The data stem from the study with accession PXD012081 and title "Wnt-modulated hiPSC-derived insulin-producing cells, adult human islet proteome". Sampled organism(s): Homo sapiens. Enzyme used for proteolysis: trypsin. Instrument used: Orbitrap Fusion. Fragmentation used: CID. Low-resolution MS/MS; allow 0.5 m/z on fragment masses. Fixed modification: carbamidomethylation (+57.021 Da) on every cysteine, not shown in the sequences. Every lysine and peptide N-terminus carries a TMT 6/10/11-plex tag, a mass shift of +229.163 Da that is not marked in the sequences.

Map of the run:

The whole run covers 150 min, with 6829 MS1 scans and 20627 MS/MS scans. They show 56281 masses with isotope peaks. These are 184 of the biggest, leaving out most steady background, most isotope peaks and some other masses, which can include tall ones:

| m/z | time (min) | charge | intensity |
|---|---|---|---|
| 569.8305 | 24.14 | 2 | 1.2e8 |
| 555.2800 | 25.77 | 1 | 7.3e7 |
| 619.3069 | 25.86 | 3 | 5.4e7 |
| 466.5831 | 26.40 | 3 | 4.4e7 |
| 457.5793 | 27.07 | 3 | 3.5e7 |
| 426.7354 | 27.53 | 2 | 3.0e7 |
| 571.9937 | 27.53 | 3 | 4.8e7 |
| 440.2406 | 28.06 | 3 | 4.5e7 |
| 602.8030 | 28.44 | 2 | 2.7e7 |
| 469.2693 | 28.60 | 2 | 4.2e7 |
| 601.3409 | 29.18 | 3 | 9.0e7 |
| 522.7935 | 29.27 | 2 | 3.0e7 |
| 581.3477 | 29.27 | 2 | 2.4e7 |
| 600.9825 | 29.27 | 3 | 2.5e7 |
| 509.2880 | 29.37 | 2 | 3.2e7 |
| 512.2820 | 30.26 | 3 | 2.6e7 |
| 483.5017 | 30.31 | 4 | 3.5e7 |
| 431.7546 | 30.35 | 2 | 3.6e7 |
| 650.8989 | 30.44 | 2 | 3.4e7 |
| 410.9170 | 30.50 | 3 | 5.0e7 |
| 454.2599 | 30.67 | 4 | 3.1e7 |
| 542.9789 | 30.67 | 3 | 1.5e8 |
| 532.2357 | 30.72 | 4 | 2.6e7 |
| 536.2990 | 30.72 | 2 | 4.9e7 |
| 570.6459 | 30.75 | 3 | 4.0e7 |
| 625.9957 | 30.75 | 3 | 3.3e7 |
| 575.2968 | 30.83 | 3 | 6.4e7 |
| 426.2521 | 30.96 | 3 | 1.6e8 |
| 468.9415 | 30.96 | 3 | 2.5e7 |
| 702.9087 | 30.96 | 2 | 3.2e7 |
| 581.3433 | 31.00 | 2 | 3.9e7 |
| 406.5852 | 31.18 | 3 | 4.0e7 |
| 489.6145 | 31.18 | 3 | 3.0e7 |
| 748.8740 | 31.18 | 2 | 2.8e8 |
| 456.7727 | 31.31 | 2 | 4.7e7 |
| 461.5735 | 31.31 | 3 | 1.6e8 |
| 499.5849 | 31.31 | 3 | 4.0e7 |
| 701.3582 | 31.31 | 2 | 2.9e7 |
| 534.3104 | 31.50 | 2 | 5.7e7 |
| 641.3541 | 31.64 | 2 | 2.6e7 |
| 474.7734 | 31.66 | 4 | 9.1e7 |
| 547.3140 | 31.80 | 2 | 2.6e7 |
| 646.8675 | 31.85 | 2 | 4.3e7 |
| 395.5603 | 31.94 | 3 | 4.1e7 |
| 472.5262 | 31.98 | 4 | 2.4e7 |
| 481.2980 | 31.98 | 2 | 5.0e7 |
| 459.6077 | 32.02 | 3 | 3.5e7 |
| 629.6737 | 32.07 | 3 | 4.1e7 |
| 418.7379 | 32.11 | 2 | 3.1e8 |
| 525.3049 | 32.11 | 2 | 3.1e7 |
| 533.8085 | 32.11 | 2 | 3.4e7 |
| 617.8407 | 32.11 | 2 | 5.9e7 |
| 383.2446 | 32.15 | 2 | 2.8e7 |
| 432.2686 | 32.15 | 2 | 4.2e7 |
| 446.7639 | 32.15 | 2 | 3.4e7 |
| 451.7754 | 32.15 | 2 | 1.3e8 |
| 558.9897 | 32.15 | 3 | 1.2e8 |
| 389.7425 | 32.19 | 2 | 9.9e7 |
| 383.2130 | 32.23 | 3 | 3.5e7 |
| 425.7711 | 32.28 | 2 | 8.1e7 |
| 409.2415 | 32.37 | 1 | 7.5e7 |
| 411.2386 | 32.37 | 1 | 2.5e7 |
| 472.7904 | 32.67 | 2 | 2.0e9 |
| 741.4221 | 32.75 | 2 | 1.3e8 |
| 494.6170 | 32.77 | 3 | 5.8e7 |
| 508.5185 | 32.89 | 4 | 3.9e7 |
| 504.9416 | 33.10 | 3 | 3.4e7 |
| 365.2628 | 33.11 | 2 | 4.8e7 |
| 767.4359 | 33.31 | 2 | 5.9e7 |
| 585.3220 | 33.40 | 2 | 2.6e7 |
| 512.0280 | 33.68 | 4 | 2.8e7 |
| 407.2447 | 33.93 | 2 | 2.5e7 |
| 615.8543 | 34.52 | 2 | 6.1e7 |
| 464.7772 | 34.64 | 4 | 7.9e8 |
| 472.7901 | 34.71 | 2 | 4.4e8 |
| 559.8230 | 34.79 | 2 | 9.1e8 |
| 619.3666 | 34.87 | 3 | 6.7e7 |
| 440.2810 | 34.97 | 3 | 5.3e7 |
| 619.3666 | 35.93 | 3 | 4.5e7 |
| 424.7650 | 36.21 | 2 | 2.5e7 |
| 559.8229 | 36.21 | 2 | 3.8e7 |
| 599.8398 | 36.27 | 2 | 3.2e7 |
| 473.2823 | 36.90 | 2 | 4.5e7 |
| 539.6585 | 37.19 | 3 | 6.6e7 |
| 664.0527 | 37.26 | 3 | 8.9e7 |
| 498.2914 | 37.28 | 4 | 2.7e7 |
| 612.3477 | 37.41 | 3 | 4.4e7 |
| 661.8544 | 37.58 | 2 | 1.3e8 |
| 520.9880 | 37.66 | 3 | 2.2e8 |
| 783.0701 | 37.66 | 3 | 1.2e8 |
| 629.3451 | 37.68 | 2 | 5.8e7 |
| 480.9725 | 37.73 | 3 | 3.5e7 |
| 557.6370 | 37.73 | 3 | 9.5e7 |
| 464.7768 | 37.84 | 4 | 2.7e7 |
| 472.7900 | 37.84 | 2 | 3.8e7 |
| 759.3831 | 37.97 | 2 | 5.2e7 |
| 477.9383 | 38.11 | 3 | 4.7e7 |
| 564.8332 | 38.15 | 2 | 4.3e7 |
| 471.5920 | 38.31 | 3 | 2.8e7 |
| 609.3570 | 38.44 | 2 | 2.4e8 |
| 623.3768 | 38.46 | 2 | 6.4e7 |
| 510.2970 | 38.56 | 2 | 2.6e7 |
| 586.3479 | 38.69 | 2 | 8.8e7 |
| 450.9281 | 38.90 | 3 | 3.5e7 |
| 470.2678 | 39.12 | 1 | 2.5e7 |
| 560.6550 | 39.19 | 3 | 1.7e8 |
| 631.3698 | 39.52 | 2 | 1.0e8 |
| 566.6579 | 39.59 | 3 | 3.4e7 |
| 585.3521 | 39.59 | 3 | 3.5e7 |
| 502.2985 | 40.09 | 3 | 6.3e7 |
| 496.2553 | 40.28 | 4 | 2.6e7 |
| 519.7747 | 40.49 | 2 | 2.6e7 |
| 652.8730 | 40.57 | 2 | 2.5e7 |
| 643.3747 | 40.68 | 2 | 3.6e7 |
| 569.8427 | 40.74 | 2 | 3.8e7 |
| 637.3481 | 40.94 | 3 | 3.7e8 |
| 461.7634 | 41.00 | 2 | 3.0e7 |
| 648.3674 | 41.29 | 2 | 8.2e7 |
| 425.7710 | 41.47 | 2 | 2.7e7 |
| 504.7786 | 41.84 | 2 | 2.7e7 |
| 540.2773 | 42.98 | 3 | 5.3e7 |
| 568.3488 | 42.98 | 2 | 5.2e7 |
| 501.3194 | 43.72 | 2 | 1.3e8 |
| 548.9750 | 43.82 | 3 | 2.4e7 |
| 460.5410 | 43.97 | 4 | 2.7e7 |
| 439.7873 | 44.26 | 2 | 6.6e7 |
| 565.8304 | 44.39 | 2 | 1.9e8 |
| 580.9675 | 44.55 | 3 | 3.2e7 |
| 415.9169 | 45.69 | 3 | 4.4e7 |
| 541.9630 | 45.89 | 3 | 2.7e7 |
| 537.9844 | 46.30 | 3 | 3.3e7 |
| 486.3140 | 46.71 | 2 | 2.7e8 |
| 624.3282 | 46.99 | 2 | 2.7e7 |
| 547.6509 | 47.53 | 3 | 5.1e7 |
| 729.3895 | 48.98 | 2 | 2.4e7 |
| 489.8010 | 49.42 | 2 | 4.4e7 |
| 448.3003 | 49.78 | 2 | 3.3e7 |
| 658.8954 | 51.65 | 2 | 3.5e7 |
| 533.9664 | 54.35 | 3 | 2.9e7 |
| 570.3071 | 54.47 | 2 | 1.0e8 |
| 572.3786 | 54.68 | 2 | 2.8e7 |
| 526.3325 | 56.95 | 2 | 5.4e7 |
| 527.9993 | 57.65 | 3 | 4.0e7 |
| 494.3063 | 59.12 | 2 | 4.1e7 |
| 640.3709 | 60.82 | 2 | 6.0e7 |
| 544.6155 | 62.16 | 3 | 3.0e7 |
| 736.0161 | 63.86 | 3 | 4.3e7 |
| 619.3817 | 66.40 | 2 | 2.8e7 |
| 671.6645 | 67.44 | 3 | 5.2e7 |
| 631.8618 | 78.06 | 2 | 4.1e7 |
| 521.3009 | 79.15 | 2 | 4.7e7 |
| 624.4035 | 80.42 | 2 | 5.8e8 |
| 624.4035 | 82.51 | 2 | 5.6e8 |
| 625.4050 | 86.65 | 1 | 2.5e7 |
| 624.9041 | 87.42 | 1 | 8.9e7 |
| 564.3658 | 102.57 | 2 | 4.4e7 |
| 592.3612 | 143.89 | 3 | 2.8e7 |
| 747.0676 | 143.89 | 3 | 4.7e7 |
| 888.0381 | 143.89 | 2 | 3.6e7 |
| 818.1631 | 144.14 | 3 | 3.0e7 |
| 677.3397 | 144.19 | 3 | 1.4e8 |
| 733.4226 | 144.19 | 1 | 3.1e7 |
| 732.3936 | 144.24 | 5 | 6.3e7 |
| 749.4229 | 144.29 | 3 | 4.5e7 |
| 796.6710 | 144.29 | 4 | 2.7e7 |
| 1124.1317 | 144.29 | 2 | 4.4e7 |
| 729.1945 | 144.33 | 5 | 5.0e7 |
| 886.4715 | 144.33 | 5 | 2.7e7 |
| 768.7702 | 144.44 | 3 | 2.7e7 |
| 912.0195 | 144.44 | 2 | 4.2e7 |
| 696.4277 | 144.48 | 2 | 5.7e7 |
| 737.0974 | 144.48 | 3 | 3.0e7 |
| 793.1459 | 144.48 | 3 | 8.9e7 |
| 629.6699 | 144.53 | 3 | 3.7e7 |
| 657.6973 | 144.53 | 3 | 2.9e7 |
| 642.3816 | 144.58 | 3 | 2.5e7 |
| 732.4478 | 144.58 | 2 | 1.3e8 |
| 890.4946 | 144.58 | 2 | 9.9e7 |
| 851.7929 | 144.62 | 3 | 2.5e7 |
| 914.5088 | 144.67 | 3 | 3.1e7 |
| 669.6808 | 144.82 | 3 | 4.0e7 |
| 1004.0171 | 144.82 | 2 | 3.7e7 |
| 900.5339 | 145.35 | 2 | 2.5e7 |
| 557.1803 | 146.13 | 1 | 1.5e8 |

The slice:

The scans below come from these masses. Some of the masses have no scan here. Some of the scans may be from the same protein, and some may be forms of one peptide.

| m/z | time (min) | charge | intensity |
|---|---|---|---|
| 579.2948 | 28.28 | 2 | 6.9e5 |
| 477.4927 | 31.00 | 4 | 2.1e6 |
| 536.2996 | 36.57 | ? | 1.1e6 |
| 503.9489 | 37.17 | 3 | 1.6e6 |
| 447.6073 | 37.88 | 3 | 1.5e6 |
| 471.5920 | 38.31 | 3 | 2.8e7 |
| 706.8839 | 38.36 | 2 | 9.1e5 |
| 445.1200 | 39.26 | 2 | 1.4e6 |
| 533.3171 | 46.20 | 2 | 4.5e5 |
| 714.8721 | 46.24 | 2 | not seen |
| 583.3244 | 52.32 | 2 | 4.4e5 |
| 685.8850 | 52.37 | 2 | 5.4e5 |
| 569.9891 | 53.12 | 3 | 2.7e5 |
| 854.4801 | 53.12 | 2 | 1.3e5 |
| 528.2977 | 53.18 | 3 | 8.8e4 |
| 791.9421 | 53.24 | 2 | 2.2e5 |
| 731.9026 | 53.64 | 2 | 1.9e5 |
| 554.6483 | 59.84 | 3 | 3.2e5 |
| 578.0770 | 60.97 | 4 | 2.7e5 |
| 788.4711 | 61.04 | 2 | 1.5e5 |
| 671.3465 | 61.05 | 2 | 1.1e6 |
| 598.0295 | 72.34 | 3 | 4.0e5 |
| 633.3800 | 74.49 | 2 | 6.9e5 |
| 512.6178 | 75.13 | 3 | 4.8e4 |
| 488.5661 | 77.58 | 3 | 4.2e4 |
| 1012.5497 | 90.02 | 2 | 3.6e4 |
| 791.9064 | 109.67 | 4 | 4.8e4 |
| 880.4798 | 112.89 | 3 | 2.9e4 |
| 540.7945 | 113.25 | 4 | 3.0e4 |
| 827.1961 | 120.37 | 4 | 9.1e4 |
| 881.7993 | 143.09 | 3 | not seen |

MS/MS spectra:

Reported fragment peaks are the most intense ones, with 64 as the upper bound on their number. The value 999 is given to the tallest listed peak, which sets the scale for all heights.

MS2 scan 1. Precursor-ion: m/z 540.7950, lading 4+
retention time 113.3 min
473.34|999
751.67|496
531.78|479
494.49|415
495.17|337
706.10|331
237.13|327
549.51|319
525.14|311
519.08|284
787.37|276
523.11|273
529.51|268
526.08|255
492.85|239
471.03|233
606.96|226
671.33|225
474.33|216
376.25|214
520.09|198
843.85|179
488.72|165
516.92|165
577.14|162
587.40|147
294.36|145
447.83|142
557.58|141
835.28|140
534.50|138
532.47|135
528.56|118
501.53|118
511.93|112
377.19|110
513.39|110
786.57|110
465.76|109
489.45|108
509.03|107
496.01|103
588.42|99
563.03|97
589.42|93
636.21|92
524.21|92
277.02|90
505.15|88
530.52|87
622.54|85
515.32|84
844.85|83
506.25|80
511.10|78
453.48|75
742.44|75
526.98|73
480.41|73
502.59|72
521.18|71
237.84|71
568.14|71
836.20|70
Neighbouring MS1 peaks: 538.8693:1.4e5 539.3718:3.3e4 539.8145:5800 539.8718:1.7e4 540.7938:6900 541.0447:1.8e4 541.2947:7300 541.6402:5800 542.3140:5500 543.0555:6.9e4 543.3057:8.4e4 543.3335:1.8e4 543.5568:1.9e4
Candidates:
1. DGRLEALLDECANPK with an M+1 precursor 99%
Labelled peaks:
- 237.13: y2²⁺
- 294.36: y3²⁺
- 376.25: y1
- 473.34: y2
- 474.33: y2 isotope
- 492.85: b7²⁺
- 531.78: y7²⁺
- 549.51: b8²⁺
- 587.40: y3
- 606.96: b9²⁺
- 671.33: b4 or b10²⁺
- 742.44: b11-H2O²⁺
- 751.67: b11²⁺
- 843.85: b13²⁺

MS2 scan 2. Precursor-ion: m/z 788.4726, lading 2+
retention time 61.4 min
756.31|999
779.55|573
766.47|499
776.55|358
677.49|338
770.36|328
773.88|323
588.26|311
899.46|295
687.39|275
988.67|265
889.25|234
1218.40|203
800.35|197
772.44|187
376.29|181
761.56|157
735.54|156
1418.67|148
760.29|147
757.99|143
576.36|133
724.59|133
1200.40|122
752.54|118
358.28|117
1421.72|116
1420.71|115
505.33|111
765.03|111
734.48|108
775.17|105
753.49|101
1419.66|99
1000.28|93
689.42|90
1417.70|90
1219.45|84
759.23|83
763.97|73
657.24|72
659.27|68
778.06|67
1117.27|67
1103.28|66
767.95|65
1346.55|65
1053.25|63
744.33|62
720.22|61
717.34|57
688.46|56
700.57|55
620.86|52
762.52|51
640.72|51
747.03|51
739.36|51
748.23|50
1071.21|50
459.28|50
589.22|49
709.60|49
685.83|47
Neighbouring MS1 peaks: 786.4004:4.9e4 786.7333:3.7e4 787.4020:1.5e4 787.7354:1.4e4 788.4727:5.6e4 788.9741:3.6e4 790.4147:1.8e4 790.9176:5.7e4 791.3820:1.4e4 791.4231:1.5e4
Candidates:
1. QTEVLVTAEK 99%
Labelled peaks:
- 358.28: b1 or y1-H2O
- 376.29: y1
- 459.28: b2
- 505.33: y2
- 576.36: y3
- 588.26: b3
- 589.22: b3 isotope
- 677.49: y4
- 687.39: b4
- 688.46: b4 isotope
- 772.44: a5
- 776.55: y5
- 779.55: parent-H2O²⁺
- 800.35: b5
- 899.46: b6
- 988.67: y7

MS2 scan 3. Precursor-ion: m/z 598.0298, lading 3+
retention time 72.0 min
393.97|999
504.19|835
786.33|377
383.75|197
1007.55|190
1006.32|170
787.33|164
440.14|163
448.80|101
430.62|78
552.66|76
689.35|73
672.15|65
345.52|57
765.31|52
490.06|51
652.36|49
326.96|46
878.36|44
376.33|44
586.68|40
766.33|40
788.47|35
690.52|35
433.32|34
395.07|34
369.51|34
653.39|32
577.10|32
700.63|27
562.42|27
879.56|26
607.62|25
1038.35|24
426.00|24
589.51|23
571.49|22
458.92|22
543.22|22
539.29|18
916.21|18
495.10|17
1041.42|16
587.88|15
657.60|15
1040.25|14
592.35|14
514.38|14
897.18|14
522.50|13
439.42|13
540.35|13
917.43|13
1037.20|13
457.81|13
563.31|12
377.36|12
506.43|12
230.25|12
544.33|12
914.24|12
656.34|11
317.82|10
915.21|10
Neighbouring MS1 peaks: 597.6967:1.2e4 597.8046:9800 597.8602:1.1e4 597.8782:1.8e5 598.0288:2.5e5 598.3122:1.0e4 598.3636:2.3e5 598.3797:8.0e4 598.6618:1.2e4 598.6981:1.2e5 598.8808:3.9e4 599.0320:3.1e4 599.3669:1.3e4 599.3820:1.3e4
Candidates:
1. AHTLILQPPSEK 99%
Labelled peaks:
- 376.33: y1
- 377.36: y1 isotope
- 393.97: y5²⁺
- 440.14: b6²⁺
- 448.80: y6-H2O²⁺
- 504.19: b7²⁺
- 652.36: b4
- 689.35: y4
- 690.52: y4 isotope
- 765.31: b5
- 786.33: y5
- 787.33: y5 isotope
- 878.36: b6
- 879.56: b6 isotope
- 1006.32: b7

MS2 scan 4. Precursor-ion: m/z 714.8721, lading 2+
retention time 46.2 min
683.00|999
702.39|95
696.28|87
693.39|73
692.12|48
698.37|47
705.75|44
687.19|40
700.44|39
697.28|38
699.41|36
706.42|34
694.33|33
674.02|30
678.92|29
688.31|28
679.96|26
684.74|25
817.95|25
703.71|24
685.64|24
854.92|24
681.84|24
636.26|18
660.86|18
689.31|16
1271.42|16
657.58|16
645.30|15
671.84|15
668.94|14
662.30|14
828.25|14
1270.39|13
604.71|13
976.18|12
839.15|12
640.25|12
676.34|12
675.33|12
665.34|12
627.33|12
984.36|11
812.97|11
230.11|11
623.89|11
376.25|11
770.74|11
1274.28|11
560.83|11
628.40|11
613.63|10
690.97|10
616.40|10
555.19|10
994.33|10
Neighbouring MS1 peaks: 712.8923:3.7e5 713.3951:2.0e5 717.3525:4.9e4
Candidates:
1. SATQM(+15.99)FELTR 60%
2. CNPMGYTK 10%
3. another sequence or form 30%
Labelled peaks, assuming the first:
- 705.75: parent-H2O²⁺

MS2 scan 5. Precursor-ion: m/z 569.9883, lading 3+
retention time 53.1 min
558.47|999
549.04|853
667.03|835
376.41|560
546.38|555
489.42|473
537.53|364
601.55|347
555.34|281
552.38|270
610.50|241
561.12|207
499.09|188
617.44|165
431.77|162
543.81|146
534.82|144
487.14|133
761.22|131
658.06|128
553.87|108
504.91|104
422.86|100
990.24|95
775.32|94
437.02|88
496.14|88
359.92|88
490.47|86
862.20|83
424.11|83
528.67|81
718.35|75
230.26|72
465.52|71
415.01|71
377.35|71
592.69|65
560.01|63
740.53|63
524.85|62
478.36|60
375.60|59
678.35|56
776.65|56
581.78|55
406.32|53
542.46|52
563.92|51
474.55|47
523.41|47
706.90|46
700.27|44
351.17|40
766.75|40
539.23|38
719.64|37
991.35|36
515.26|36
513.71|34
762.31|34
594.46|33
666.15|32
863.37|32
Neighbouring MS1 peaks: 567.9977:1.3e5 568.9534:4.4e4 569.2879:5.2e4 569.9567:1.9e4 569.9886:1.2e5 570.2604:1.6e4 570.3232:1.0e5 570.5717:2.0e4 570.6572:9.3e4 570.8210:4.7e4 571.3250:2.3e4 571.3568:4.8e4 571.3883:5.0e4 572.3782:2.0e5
Candidates:
1. TDSDLTQTQLK 99%
Labelled peaks:
- 359.92: y4²⁺
- 376.41: y1
- 377.35: y1 isotope
- 422.86: b6-H2O²⁺
- 424.11: y5²⁺
- 431.77: b6²⁺
- 474.55: y6²⁺
- 489.42: y2
- 490.47: y2 isotope
- 496.14: b7²⁺
- 515.26: b3-H2O
- 537.53: b8-H2O²⁺
- 546.38: b8²⁺
- 601.55: b9-H2O²⁺
- 610.50: b9²⁺
- 617.44: y3
- 658.06: b10-H2O²⁺
- 667.03: b10²⁺
- 718.35: y4
- 761.22: b5
- 762.31: b5 isotope

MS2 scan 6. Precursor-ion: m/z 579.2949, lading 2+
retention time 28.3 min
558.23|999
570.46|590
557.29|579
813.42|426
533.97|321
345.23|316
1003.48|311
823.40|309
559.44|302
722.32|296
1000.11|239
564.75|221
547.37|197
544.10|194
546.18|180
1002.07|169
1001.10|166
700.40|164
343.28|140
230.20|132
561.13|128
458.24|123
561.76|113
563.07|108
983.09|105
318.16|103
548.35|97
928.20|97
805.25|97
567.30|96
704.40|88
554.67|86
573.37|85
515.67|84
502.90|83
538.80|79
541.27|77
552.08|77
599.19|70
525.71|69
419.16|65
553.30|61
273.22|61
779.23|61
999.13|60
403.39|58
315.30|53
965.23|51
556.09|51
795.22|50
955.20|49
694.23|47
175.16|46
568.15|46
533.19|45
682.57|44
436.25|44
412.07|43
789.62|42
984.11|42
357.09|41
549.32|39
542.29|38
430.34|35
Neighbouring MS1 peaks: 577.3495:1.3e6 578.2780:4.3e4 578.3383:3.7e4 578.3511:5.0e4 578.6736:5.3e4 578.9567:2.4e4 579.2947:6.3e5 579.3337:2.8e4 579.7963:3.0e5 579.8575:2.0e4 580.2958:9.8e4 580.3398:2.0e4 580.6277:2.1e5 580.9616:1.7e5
Candidates:
1. DLTYTCR 99%
Labelled peaks:
- 175.16: y1
- 318.16: y2-NH3
- 345.23: b1
- 419.16: y3-NH3
- 430.34: a2
- 436.25: y3
- 458.24: b2
- 541.27: b3-H2O
- 542.29: b3-H2O isotope
- 570.46: parent-H2O²⁺
- 599.19: y4
- 700.40: y5
- 704.40: b4-H2O
- 722.32: b4
- 813.42: y6
- 823.40: b5

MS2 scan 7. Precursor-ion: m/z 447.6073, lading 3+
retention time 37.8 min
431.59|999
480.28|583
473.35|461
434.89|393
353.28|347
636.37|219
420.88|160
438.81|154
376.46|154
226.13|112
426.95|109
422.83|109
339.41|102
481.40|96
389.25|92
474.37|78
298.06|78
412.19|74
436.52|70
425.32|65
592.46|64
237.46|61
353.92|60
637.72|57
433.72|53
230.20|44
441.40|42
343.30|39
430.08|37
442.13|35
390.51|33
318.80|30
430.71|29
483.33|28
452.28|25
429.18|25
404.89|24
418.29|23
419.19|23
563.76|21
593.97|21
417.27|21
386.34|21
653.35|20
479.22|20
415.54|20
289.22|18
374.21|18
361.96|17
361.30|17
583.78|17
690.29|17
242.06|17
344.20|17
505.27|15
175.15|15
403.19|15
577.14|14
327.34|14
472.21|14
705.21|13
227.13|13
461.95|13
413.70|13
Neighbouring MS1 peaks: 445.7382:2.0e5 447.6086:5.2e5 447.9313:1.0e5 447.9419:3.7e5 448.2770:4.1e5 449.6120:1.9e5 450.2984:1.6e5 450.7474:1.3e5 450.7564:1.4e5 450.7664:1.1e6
Candidates:
1. IHPQYPK 99%
Labelled peaks:
- 343.30: b1
- 353.28: b4²⁺
- 376.46: y1
- 431.59: y5²⁺
- 434.89: b5²⁺
- 452.28: a2
- 473.35: y2
- 474.37: y2 isotope
- 480.28: b2
- 481.40: b2 isotope
- 483.33: b6²⁺
- 636.37: y3

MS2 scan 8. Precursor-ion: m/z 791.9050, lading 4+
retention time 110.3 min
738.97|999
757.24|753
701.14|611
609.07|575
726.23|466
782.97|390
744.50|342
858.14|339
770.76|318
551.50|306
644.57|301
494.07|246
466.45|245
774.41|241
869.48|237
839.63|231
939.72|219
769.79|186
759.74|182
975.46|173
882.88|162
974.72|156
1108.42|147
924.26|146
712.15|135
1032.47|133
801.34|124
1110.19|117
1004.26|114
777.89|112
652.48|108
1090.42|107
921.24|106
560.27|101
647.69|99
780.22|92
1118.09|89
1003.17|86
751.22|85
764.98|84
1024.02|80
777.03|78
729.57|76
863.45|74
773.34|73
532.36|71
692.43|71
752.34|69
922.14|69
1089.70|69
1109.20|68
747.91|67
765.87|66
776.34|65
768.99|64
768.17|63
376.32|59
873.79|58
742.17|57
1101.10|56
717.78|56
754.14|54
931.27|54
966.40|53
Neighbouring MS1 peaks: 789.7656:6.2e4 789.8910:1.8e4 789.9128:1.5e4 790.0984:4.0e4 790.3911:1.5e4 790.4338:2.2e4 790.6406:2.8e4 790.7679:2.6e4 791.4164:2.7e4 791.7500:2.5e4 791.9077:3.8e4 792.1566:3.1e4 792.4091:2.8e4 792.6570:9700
Candidates:
1. RLEENDDDAYLNSPWADNTALKR 99%
Labelled peaks:
- 466.45: y6²⁺
- 494.07: b6²⁺
- 532.36: y2
- 551.50: b7²⁺
- 609.07: b8²⁺
- 644.57: b9²⁺
- 652.48: y9²⁺
- 701.14: y10²⁺
- 726.23: b10²⁺
- 744.50: y11²⁺
- 757.24: b4
- 801.34: y12²⁺
- 839.63: b12²⁺
- 858.14: y13²⁺
- 882.88: b13²⁺
- 939.72: y14²⁺
- 975.46: y15²⁺
- 1032.47: y16²⁺
- 1090.42: y17²⁺

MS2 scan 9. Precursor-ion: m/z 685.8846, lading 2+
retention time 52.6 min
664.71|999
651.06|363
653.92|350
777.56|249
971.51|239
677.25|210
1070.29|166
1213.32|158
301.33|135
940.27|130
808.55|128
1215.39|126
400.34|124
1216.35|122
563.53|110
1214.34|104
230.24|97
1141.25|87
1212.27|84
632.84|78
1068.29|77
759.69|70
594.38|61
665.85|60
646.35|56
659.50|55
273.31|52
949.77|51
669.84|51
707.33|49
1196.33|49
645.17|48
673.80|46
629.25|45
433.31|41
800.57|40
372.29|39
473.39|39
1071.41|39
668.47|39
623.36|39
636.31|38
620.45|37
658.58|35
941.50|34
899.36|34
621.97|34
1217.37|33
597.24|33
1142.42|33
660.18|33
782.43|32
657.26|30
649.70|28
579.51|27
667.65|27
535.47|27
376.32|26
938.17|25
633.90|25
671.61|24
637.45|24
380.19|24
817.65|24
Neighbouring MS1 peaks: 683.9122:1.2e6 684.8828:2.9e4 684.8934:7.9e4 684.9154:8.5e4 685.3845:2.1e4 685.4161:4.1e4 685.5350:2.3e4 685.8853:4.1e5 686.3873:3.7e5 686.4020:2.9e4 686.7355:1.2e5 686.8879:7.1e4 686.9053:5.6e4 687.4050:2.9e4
Candidates:
1. AVYTLYQQR 99%
Labelled peaks:
- 273.31: a1
- 301.33: b1
- 372.29: a2
- 400.34: b2
- 535.47: a3
- 563.53: b3
- 594.38: y4
- 646.35: b4-H2O
- 664.71: b4
- 665.85: b4 isotope
- 677.25: parent-H2O²⁺
- 707.33: y5
- 777.56: b5
- 808.55: y6
- 971.51: y7

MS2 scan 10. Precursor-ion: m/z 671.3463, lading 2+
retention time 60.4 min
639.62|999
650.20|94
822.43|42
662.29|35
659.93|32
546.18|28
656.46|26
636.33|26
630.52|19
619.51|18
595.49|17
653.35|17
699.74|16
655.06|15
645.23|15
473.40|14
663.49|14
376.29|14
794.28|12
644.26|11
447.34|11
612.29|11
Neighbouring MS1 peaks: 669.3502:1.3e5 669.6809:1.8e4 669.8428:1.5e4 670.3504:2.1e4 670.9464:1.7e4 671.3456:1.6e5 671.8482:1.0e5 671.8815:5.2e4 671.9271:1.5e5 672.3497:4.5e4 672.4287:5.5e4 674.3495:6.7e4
Candidates:
1. SMFAGVPTM(+15.99)R 90%
Labelled peaks:
- 822.43: b6

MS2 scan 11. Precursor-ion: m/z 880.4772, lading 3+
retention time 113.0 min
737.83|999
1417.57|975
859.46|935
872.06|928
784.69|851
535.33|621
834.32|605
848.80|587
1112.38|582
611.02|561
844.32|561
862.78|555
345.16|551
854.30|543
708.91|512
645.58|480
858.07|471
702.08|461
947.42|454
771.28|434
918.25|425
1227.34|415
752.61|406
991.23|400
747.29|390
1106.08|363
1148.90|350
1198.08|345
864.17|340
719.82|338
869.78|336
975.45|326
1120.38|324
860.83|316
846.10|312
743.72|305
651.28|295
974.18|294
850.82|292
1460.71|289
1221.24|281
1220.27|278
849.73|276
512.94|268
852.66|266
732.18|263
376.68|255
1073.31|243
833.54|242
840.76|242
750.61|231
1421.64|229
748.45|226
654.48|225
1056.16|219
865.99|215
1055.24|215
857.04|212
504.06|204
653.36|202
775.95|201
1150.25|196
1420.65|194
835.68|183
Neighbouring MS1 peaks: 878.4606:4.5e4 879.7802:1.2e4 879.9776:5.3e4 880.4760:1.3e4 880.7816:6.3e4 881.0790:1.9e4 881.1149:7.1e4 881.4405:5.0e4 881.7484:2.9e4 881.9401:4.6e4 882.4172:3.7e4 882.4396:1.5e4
Candidates: unknown

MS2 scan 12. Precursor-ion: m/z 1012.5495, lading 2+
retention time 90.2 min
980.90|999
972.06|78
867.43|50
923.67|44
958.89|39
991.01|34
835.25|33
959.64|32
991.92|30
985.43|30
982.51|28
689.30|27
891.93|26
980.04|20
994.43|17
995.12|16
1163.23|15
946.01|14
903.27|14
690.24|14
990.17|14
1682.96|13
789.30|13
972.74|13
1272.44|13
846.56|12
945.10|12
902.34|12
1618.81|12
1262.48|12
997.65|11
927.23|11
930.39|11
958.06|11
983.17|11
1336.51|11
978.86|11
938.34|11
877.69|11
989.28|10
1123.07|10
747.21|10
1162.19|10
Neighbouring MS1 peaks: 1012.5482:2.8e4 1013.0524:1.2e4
Candidates:
1. ISSMVVM(+15.99)ENVGQQK 85%
2. another sequence or form 15%
Labelled peaks:
- 689.30: y4
- 690.24: y4 isotope

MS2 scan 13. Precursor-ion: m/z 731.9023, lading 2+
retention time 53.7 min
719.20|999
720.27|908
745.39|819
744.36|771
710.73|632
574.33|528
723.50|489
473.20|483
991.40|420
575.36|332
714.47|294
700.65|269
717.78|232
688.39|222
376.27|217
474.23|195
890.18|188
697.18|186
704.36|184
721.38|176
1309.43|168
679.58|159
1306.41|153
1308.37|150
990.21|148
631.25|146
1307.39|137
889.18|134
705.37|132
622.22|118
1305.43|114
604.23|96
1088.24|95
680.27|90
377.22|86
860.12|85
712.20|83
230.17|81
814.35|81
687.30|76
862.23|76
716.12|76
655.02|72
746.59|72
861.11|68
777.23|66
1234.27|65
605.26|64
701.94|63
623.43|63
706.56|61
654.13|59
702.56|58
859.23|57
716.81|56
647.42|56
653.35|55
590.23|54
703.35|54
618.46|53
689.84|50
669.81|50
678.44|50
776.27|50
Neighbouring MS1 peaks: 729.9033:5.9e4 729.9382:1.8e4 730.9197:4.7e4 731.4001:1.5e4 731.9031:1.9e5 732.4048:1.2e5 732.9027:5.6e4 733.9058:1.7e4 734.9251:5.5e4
Candidates:
1. GADMN(+0.98)GLPTK 99%
Labelled peaks:
- 376.27: y1
- 473.20: b3
- 474.23: b3 isotope
- 574.33: y3
- 604.23: b4
- 687.30: y4
- 719.20: b5
- 744.36: y5
- 776.27: b6

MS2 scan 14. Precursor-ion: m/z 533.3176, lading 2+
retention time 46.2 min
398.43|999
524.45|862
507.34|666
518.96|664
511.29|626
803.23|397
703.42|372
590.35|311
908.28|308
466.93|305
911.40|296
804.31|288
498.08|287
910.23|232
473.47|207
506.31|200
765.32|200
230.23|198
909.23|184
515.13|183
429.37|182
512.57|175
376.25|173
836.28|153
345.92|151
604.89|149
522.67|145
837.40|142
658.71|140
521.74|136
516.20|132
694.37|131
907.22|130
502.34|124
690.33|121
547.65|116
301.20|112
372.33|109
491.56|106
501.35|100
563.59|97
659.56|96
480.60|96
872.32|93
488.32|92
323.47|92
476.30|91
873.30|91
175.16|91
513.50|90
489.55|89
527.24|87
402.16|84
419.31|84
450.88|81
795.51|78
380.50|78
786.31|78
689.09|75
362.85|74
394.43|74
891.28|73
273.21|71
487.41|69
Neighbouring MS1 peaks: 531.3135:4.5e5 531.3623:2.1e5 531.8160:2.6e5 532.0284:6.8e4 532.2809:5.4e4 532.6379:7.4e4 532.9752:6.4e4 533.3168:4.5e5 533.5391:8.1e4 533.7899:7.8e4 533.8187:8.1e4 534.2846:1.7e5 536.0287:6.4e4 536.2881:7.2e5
Candidates:
1. AAFAITSR 99%
Labelled peaks:
- 175.16: y1
- 273.21: a1
- 301.20: b1
- 372.33: b2
- 476.30: y4
- 501.35: b3-H2O
- 518.96: b3
- 524.45: parent-H2O²⁺
- 590.35: b4
- 694.37: y6
- 703.42: b5
- 765.32: y7
- 786.31: b6-H2O
- 891.28: b7

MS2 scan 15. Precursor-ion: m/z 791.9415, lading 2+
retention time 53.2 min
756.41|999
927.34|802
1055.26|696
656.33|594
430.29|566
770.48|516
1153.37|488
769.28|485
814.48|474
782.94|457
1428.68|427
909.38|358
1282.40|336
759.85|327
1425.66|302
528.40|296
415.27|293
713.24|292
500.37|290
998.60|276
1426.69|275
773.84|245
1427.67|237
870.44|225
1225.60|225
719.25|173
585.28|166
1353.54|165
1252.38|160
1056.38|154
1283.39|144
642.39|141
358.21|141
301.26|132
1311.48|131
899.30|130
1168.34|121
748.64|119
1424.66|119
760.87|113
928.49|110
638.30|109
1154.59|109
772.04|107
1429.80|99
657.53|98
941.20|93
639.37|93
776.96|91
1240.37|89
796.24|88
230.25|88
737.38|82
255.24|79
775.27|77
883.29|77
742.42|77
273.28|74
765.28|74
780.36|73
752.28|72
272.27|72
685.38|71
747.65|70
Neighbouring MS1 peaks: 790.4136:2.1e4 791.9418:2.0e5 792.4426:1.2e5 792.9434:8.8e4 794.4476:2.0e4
Candidates:
1. AGGIGGATIPESAPR 99%
Labelled peaks:
- 255.24: y2-NH3
- 272.27: y2
- 273.28: a1
- 301.26: b1
- 358.21: b2
- 415.27: b3
- 430.29: y4
- 500.37: a4
- 528.40: b4
- 585.28: b5
- 638.30: y6-H2O
- 642.39: b6
- 656.33: y6
- 685.38: a7
- 713.24: b7
- 752.28: y7-NH3
- 769.28: y7
- 782.94: parent-H2O²⁺
- 814.48: b8
- 870.44: y8
- 927.34: b9
- 928.49: b9 isotope
- 998.60: y10
- 1055.26: y11
- 1056.38: y11 isotope
- 1153.37: b11
- 1225.60: y13
- 1282.40: y14
- 1283.39: y14 isotope
- 1311.48: b13

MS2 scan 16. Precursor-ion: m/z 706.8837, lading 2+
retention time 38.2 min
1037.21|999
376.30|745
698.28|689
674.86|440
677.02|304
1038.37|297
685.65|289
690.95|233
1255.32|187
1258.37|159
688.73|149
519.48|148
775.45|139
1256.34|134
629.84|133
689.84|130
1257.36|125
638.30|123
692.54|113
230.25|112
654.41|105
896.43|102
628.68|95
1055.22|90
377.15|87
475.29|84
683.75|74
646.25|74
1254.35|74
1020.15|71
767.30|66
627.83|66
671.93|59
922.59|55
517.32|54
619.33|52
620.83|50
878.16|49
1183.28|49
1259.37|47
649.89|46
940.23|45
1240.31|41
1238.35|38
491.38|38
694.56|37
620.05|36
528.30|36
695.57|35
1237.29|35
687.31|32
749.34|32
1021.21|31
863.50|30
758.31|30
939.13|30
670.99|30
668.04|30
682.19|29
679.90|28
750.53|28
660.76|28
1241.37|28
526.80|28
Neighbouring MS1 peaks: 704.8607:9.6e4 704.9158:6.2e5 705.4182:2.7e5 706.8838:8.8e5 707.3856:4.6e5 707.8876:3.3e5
Candidates:
1. MREEFDK 99%
Labelled peaks:
- 376.30: y1
- 377.15: y1 isotope
- 491.38: y2
- 517.32: b2
- 519.48: b6²⁺
- 526.80: y6²⁺
- 638.30: y3
- 646.25: b3
- 698.28: parent-H2O²⁺
- 749.34: y4-H2O
- 758.31: b4-NH3
- 767.30: y4
- 775.45: b4
- 896.43: y5
- 922.59: b5
- 1037.21: b6
- 1038.37: b6 isotope

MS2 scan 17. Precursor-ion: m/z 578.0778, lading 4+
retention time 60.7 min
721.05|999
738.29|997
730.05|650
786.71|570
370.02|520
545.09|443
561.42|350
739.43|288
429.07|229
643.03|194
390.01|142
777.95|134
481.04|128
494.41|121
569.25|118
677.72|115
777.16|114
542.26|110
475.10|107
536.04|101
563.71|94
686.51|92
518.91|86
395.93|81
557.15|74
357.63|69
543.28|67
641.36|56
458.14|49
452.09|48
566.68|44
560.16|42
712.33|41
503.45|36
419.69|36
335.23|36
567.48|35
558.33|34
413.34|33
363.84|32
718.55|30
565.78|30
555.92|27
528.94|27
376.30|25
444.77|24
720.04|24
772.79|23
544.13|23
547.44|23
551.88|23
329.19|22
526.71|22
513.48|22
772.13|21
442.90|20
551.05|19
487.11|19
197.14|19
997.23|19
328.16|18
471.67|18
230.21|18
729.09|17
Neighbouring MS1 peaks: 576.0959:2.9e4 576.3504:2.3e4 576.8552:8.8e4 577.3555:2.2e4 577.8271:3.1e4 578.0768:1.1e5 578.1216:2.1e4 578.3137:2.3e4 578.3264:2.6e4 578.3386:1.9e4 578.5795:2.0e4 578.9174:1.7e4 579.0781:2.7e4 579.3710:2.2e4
Candidates:
1. DGKEVTPVSSIPVETHR 99%
Labelled peaks:
- 413.34: y3
- 444.77: b4²⁺
- 494.41: b5²⁺
- 513.48: y9²⁺
- 542.26: y4
- 545.09: b6²⁺
- 641.36: y5
- 643.03: b8²⁺
- 686.51: b9²⁺
- 721.05: b10-H2O²⁺
- 730.05: b10²⁺
- 738.29: y6
- 739.43: y6 isotope
- 777.95: b11-NH3²⁺ or b11-H2O²⁺
- 786.71: b11²⁺

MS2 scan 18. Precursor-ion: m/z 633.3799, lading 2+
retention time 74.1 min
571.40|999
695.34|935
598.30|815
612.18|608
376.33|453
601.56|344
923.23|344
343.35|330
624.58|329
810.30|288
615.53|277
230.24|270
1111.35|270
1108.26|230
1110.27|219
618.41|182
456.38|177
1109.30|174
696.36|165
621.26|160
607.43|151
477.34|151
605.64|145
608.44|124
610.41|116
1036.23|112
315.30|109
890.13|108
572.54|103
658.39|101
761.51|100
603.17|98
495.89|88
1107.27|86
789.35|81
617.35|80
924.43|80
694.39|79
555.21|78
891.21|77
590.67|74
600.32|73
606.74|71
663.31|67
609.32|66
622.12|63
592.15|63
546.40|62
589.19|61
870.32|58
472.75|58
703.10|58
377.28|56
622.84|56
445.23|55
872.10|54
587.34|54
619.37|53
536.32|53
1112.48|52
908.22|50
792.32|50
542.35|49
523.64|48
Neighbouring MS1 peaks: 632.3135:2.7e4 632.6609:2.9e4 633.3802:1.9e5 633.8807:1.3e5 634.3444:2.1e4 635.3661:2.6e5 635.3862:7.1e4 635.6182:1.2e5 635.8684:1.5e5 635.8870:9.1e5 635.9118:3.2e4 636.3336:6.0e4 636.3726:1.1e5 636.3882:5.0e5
Candidates:
1. LIDSMTK 99%
Labelled peaks:
- 315.30: a1
- 343.35: b1
- 376.33: y1
- 377.28: y1 isotope
- 456.38: b2
- 477.34: y2
- 571.40: b3
- 572.54: b3 isotope
- 608.44: y3
- 609.32: y3 isotope
- 624.58: parent-H2O²⁺
- 658.39: b4
- 695.34: y4
- 696.36: y4 isotope
- 761.51: a5
- 789.35: b5
- 810.30: y5

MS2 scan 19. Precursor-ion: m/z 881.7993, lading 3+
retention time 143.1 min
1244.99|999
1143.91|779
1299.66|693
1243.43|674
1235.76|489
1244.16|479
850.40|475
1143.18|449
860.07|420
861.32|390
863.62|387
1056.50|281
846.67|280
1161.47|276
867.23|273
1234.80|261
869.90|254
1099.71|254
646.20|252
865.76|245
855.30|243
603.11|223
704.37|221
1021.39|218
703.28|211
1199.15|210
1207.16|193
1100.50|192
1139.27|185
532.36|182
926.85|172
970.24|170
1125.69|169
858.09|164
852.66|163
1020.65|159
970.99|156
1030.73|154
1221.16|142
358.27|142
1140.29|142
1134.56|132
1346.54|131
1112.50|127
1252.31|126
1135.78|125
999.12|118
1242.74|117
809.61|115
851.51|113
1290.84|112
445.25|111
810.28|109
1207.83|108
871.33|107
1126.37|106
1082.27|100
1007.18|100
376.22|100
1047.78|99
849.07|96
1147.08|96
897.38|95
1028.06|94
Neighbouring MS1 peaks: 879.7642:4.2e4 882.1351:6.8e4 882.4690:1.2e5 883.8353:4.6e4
Candidates:
1. QSSATSSFGGLGGGSVR(+28.03)FGPGVAFR 80%
2. another sequence or form 20%
Labelled peaks:
- 358.27: b1
- 445.25: b2
- 603.11: b4
- 646.20: y6
- 703.28: y7
- 704.37: b5
- 810.28: y17²⁺
- 850.40: y8
- 851.51: y8 isotope
- 861.32: b7-NH3
- 897.38: b17²⁺
- 926.85: y19²⁺
- 970.99: b18²⁺ or y20²⁺
- 1021.39: y21²⁺
- 1056.50: y22²⁺
- 1082.27: b9
- 1126.37: b22²⁺
- 1139.27: b10
- 1140.29: b10 isotope
- 1143.91: y24²⁺
- 1161.47: b23²⁺

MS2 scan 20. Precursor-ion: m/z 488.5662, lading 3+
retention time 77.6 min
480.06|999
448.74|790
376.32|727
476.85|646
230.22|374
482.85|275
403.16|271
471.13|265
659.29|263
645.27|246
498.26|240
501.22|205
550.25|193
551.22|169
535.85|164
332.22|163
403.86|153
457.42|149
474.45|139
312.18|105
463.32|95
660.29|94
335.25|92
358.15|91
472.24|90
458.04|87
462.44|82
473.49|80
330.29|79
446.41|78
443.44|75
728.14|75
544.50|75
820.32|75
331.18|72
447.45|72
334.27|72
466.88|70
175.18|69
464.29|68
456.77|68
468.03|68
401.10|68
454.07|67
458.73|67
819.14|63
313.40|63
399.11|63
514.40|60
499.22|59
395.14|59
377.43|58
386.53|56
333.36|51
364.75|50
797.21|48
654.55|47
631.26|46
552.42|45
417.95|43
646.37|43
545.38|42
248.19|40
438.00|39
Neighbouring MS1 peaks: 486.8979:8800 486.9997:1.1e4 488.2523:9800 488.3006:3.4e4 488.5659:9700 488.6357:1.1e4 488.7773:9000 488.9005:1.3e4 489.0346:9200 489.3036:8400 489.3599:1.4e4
Candidates:
1. QWDCFWHR 99%
Labelled peaks:
- 175.18: y1
- 312.18: y2
- 358.15: b1
- 403.16: y5²⁺
- 482.85: parent-H2O³⁺
- 498.26: y3
- 499.22: y3 isotope
- 631.26: a3
- 645.27: y4 or b7²⁺
- 659.29: b3
- 660.29: b3 isotope

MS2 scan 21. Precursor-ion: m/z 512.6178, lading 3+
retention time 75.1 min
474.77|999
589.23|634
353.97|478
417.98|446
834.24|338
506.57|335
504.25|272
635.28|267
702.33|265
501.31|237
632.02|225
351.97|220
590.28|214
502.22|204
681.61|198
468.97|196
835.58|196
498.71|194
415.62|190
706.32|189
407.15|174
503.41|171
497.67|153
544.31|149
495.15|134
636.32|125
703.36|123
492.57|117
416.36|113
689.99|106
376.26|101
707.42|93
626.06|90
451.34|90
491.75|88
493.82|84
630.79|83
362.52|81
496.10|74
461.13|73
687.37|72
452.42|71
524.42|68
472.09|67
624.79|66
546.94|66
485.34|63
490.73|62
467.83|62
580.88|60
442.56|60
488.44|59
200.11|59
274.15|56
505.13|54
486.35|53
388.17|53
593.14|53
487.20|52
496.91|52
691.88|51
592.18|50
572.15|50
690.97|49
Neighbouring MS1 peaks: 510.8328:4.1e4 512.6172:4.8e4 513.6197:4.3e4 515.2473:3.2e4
Candidates:
1. EYLAQLSNNVR 99%
Labelled peaks:
- 274.15: y2
- 351.97: y6²⁺
- 388.17: y3
- 415.62: y7²⁺
- 417.98: b5²⁺
- 451.34: y8²⁺
- 474.77: b6²⁺
- 502.22: y4
- 504.25: b2-H2O
- 505.13: b2-H2O isotope
- 506.57: parent-H2O³⁺
- 589.23: y5 or y10²⁺
- 632.02: b9²⁺
- 635.28: b3
- 636.32: b3 isotope
- 681.61: b10²⁺
- 702.33: y6
- 703.36: y6 isotope
- 706.32: b4
- 707.42: b4 isotope

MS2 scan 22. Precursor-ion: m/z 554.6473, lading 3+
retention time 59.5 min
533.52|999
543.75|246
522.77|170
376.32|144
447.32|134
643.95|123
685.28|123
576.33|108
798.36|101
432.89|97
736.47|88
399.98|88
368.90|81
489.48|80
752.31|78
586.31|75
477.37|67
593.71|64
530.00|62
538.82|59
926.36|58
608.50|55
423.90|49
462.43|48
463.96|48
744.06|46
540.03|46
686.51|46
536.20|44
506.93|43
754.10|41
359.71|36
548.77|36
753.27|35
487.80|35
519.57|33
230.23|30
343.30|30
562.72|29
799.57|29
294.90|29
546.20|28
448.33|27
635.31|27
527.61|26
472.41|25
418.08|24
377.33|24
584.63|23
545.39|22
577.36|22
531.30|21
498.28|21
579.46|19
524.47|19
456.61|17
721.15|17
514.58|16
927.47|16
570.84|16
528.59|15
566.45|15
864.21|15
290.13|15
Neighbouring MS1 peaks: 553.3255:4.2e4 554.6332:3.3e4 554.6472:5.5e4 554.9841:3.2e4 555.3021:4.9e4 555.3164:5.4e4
Candidates:
1. ENIVIQCEAK 99%
Labelled peaks:
- 368.90: y4²⁺
- 376.32: y1
- 377.33: y1 isotope
- 399.98: b5²⁺
- 432.89: y5²⁺
- 447.32: y2
- 448.33: y2 isotope
- 489.48: y6²⁺
- 538.82: y7²⁺
- 543.75: b7²⁺
- 576.33: y3
- 577.36: y3 isotope
- 586.31: b3
- 685.28: b4
- 736.47: y4
- 798.36: b5

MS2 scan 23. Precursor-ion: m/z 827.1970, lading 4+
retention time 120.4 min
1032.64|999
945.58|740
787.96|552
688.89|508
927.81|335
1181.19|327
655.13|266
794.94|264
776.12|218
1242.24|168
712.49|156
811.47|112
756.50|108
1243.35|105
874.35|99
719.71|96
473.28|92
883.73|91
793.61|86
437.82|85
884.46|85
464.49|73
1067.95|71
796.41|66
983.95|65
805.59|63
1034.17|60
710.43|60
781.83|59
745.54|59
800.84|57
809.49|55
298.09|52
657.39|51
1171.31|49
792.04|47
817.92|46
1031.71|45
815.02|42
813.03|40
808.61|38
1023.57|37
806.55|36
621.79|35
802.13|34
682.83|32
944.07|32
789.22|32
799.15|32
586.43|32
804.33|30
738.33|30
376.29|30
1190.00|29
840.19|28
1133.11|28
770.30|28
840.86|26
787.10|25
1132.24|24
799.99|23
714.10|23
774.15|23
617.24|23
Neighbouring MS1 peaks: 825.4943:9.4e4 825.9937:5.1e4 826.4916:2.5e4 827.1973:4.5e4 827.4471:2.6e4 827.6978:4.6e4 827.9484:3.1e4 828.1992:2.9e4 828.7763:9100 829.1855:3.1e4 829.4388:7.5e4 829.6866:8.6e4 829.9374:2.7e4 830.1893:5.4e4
Candidates:
1. QDGSQEAPEAPLSSELEPFHPKPK 99%
Labelled peaks:
- 376.29: y1
- 437.82: b6²⁺
- 473.28: y2 or b2
- 617.24: b4
- 655.13: y7²⁺
- 688.89: y14³⁺
- 712.49: y15³⁺
- 719.71: y8²⁺
- 745.54: b5
- 776.12: y9²⁺
- 787.96: y17³⁺
- 811.47: y18³⁺
- 874.35: b6
- 884.46: y11²⁺
- 927.81: y12²⁺ or y4
- 945.58: b7 or y22³⁺
- 1032.64: y14²⁺
- 1181.19: y17²⁺

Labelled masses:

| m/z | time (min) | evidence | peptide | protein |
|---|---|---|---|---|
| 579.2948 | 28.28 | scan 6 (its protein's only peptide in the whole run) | DLTYTCR | RXRA (rests on one peptide) |
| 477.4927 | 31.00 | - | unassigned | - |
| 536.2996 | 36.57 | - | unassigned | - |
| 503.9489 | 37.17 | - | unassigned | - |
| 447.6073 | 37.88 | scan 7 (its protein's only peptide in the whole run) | IHPQYPK | HKDC1 (rests on one peptide) |
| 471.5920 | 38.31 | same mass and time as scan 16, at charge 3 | MREEFDK | NUDT21 |
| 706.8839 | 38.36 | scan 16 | MREEFDK | NUDT21 |
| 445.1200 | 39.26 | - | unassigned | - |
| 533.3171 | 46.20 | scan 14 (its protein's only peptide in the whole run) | AAFAITSR | BTAF1 (rests on one peptide) |
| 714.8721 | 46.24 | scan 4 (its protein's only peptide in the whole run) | SATQM(+15.99)FELTR (uncertain) | DAAM1, if the peptide is right (rests on one peptide) |
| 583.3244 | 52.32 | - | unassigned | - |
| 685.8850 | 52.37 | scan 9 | AVYTLYQQR | TEX10 |
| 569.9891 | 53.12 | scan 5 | TDSDLTQTQLK | ANGEL2 |
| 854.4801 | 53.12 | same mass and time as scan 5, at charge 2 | TDSDLTQTQLK | ANGEL2 |
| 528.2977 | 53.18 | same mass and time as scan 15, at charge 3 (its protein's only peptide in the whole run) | AGGIGGATIPESAPR | PRR36 (rests on one peptide) |
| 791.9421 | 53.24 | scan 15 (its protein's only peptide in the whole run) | AGGIGGATIPESAPR | PRR36 (rests on one peptide) |
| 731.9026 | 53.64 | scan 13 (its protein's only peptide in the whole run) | GADMN(+0.98)GLPTK | C18orf32 (rests on one peptide) |
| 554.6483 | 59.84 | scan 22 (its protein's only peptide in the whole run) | ENIVIQCEAK | NRCAM (rests on one peptide) |
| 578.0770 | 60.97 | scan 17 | DGKEVTPVSSIPVETHR | ATP13A1 |
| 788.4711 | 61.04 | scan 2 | QTEVLVTAEK | ANGEL2 |
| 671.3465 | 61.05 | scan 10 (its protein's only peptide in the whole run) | SMFAGVPTM(+15.99)R | SURF4 (rests on one peptide) |
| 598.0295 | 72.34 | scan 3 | AHTLILQPPSEK | ATP13A1 |
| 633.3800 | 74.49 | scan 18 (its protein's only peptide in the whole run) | LIDSMTK | EBF3 (or a close relative) (rests on one peptide) |
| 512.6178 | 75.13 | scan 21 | EYLAQLSNNVR | DIPK2A |
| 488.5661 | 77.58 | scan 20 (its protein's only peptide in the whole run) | QWDCFWHR | URGCP (rests on one peptide) |
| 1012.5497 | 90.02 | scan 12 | ISSMVVM(+15.99)ENVGQQK | RECQL |
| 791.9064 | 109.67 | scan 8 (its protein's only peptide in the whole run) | RLEENDDDAYLNSPWADNTALKR | CFAP298 (rests on one peptide) |
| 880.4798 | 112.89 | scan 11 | unassigned | - |
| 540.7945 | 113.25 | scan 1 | DGRLEALLDECANPK with an M+1 precursor | DIPK2A |
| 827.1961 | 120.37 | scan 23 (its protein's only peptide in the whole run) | QDGSQEAPEAPLSSELEPFHPKPK | MDC1 (rests on one peptide) |
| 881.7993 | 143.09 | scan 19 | QSSATSSFGGLGGGSVR(+28.03)FGPGVAFR (uncertain) | KRT19 (or a close relative), if the peptide is right |

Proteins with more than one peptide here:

- Scans 1 and 21: 2 peptides of Divergent protein kinase domain 2A (DIPK2A, Q8NDZ4). These scans cover residues 392-406 and 420-430 of its 430 residues.
- Scans 2 and 5: 2 peptides of Protein angel homolog 2 (ANGEL2, Q5VTE6). These scans cover residues 420-440 of its 544 residues.
- Scans 3 and 17: 2 peptides of Endoplasmic reticulum transmembrane helix translocase (ATP13A1, Q9HD20). These scans cover residues 553-569 and 767-778 of its 1204 residues.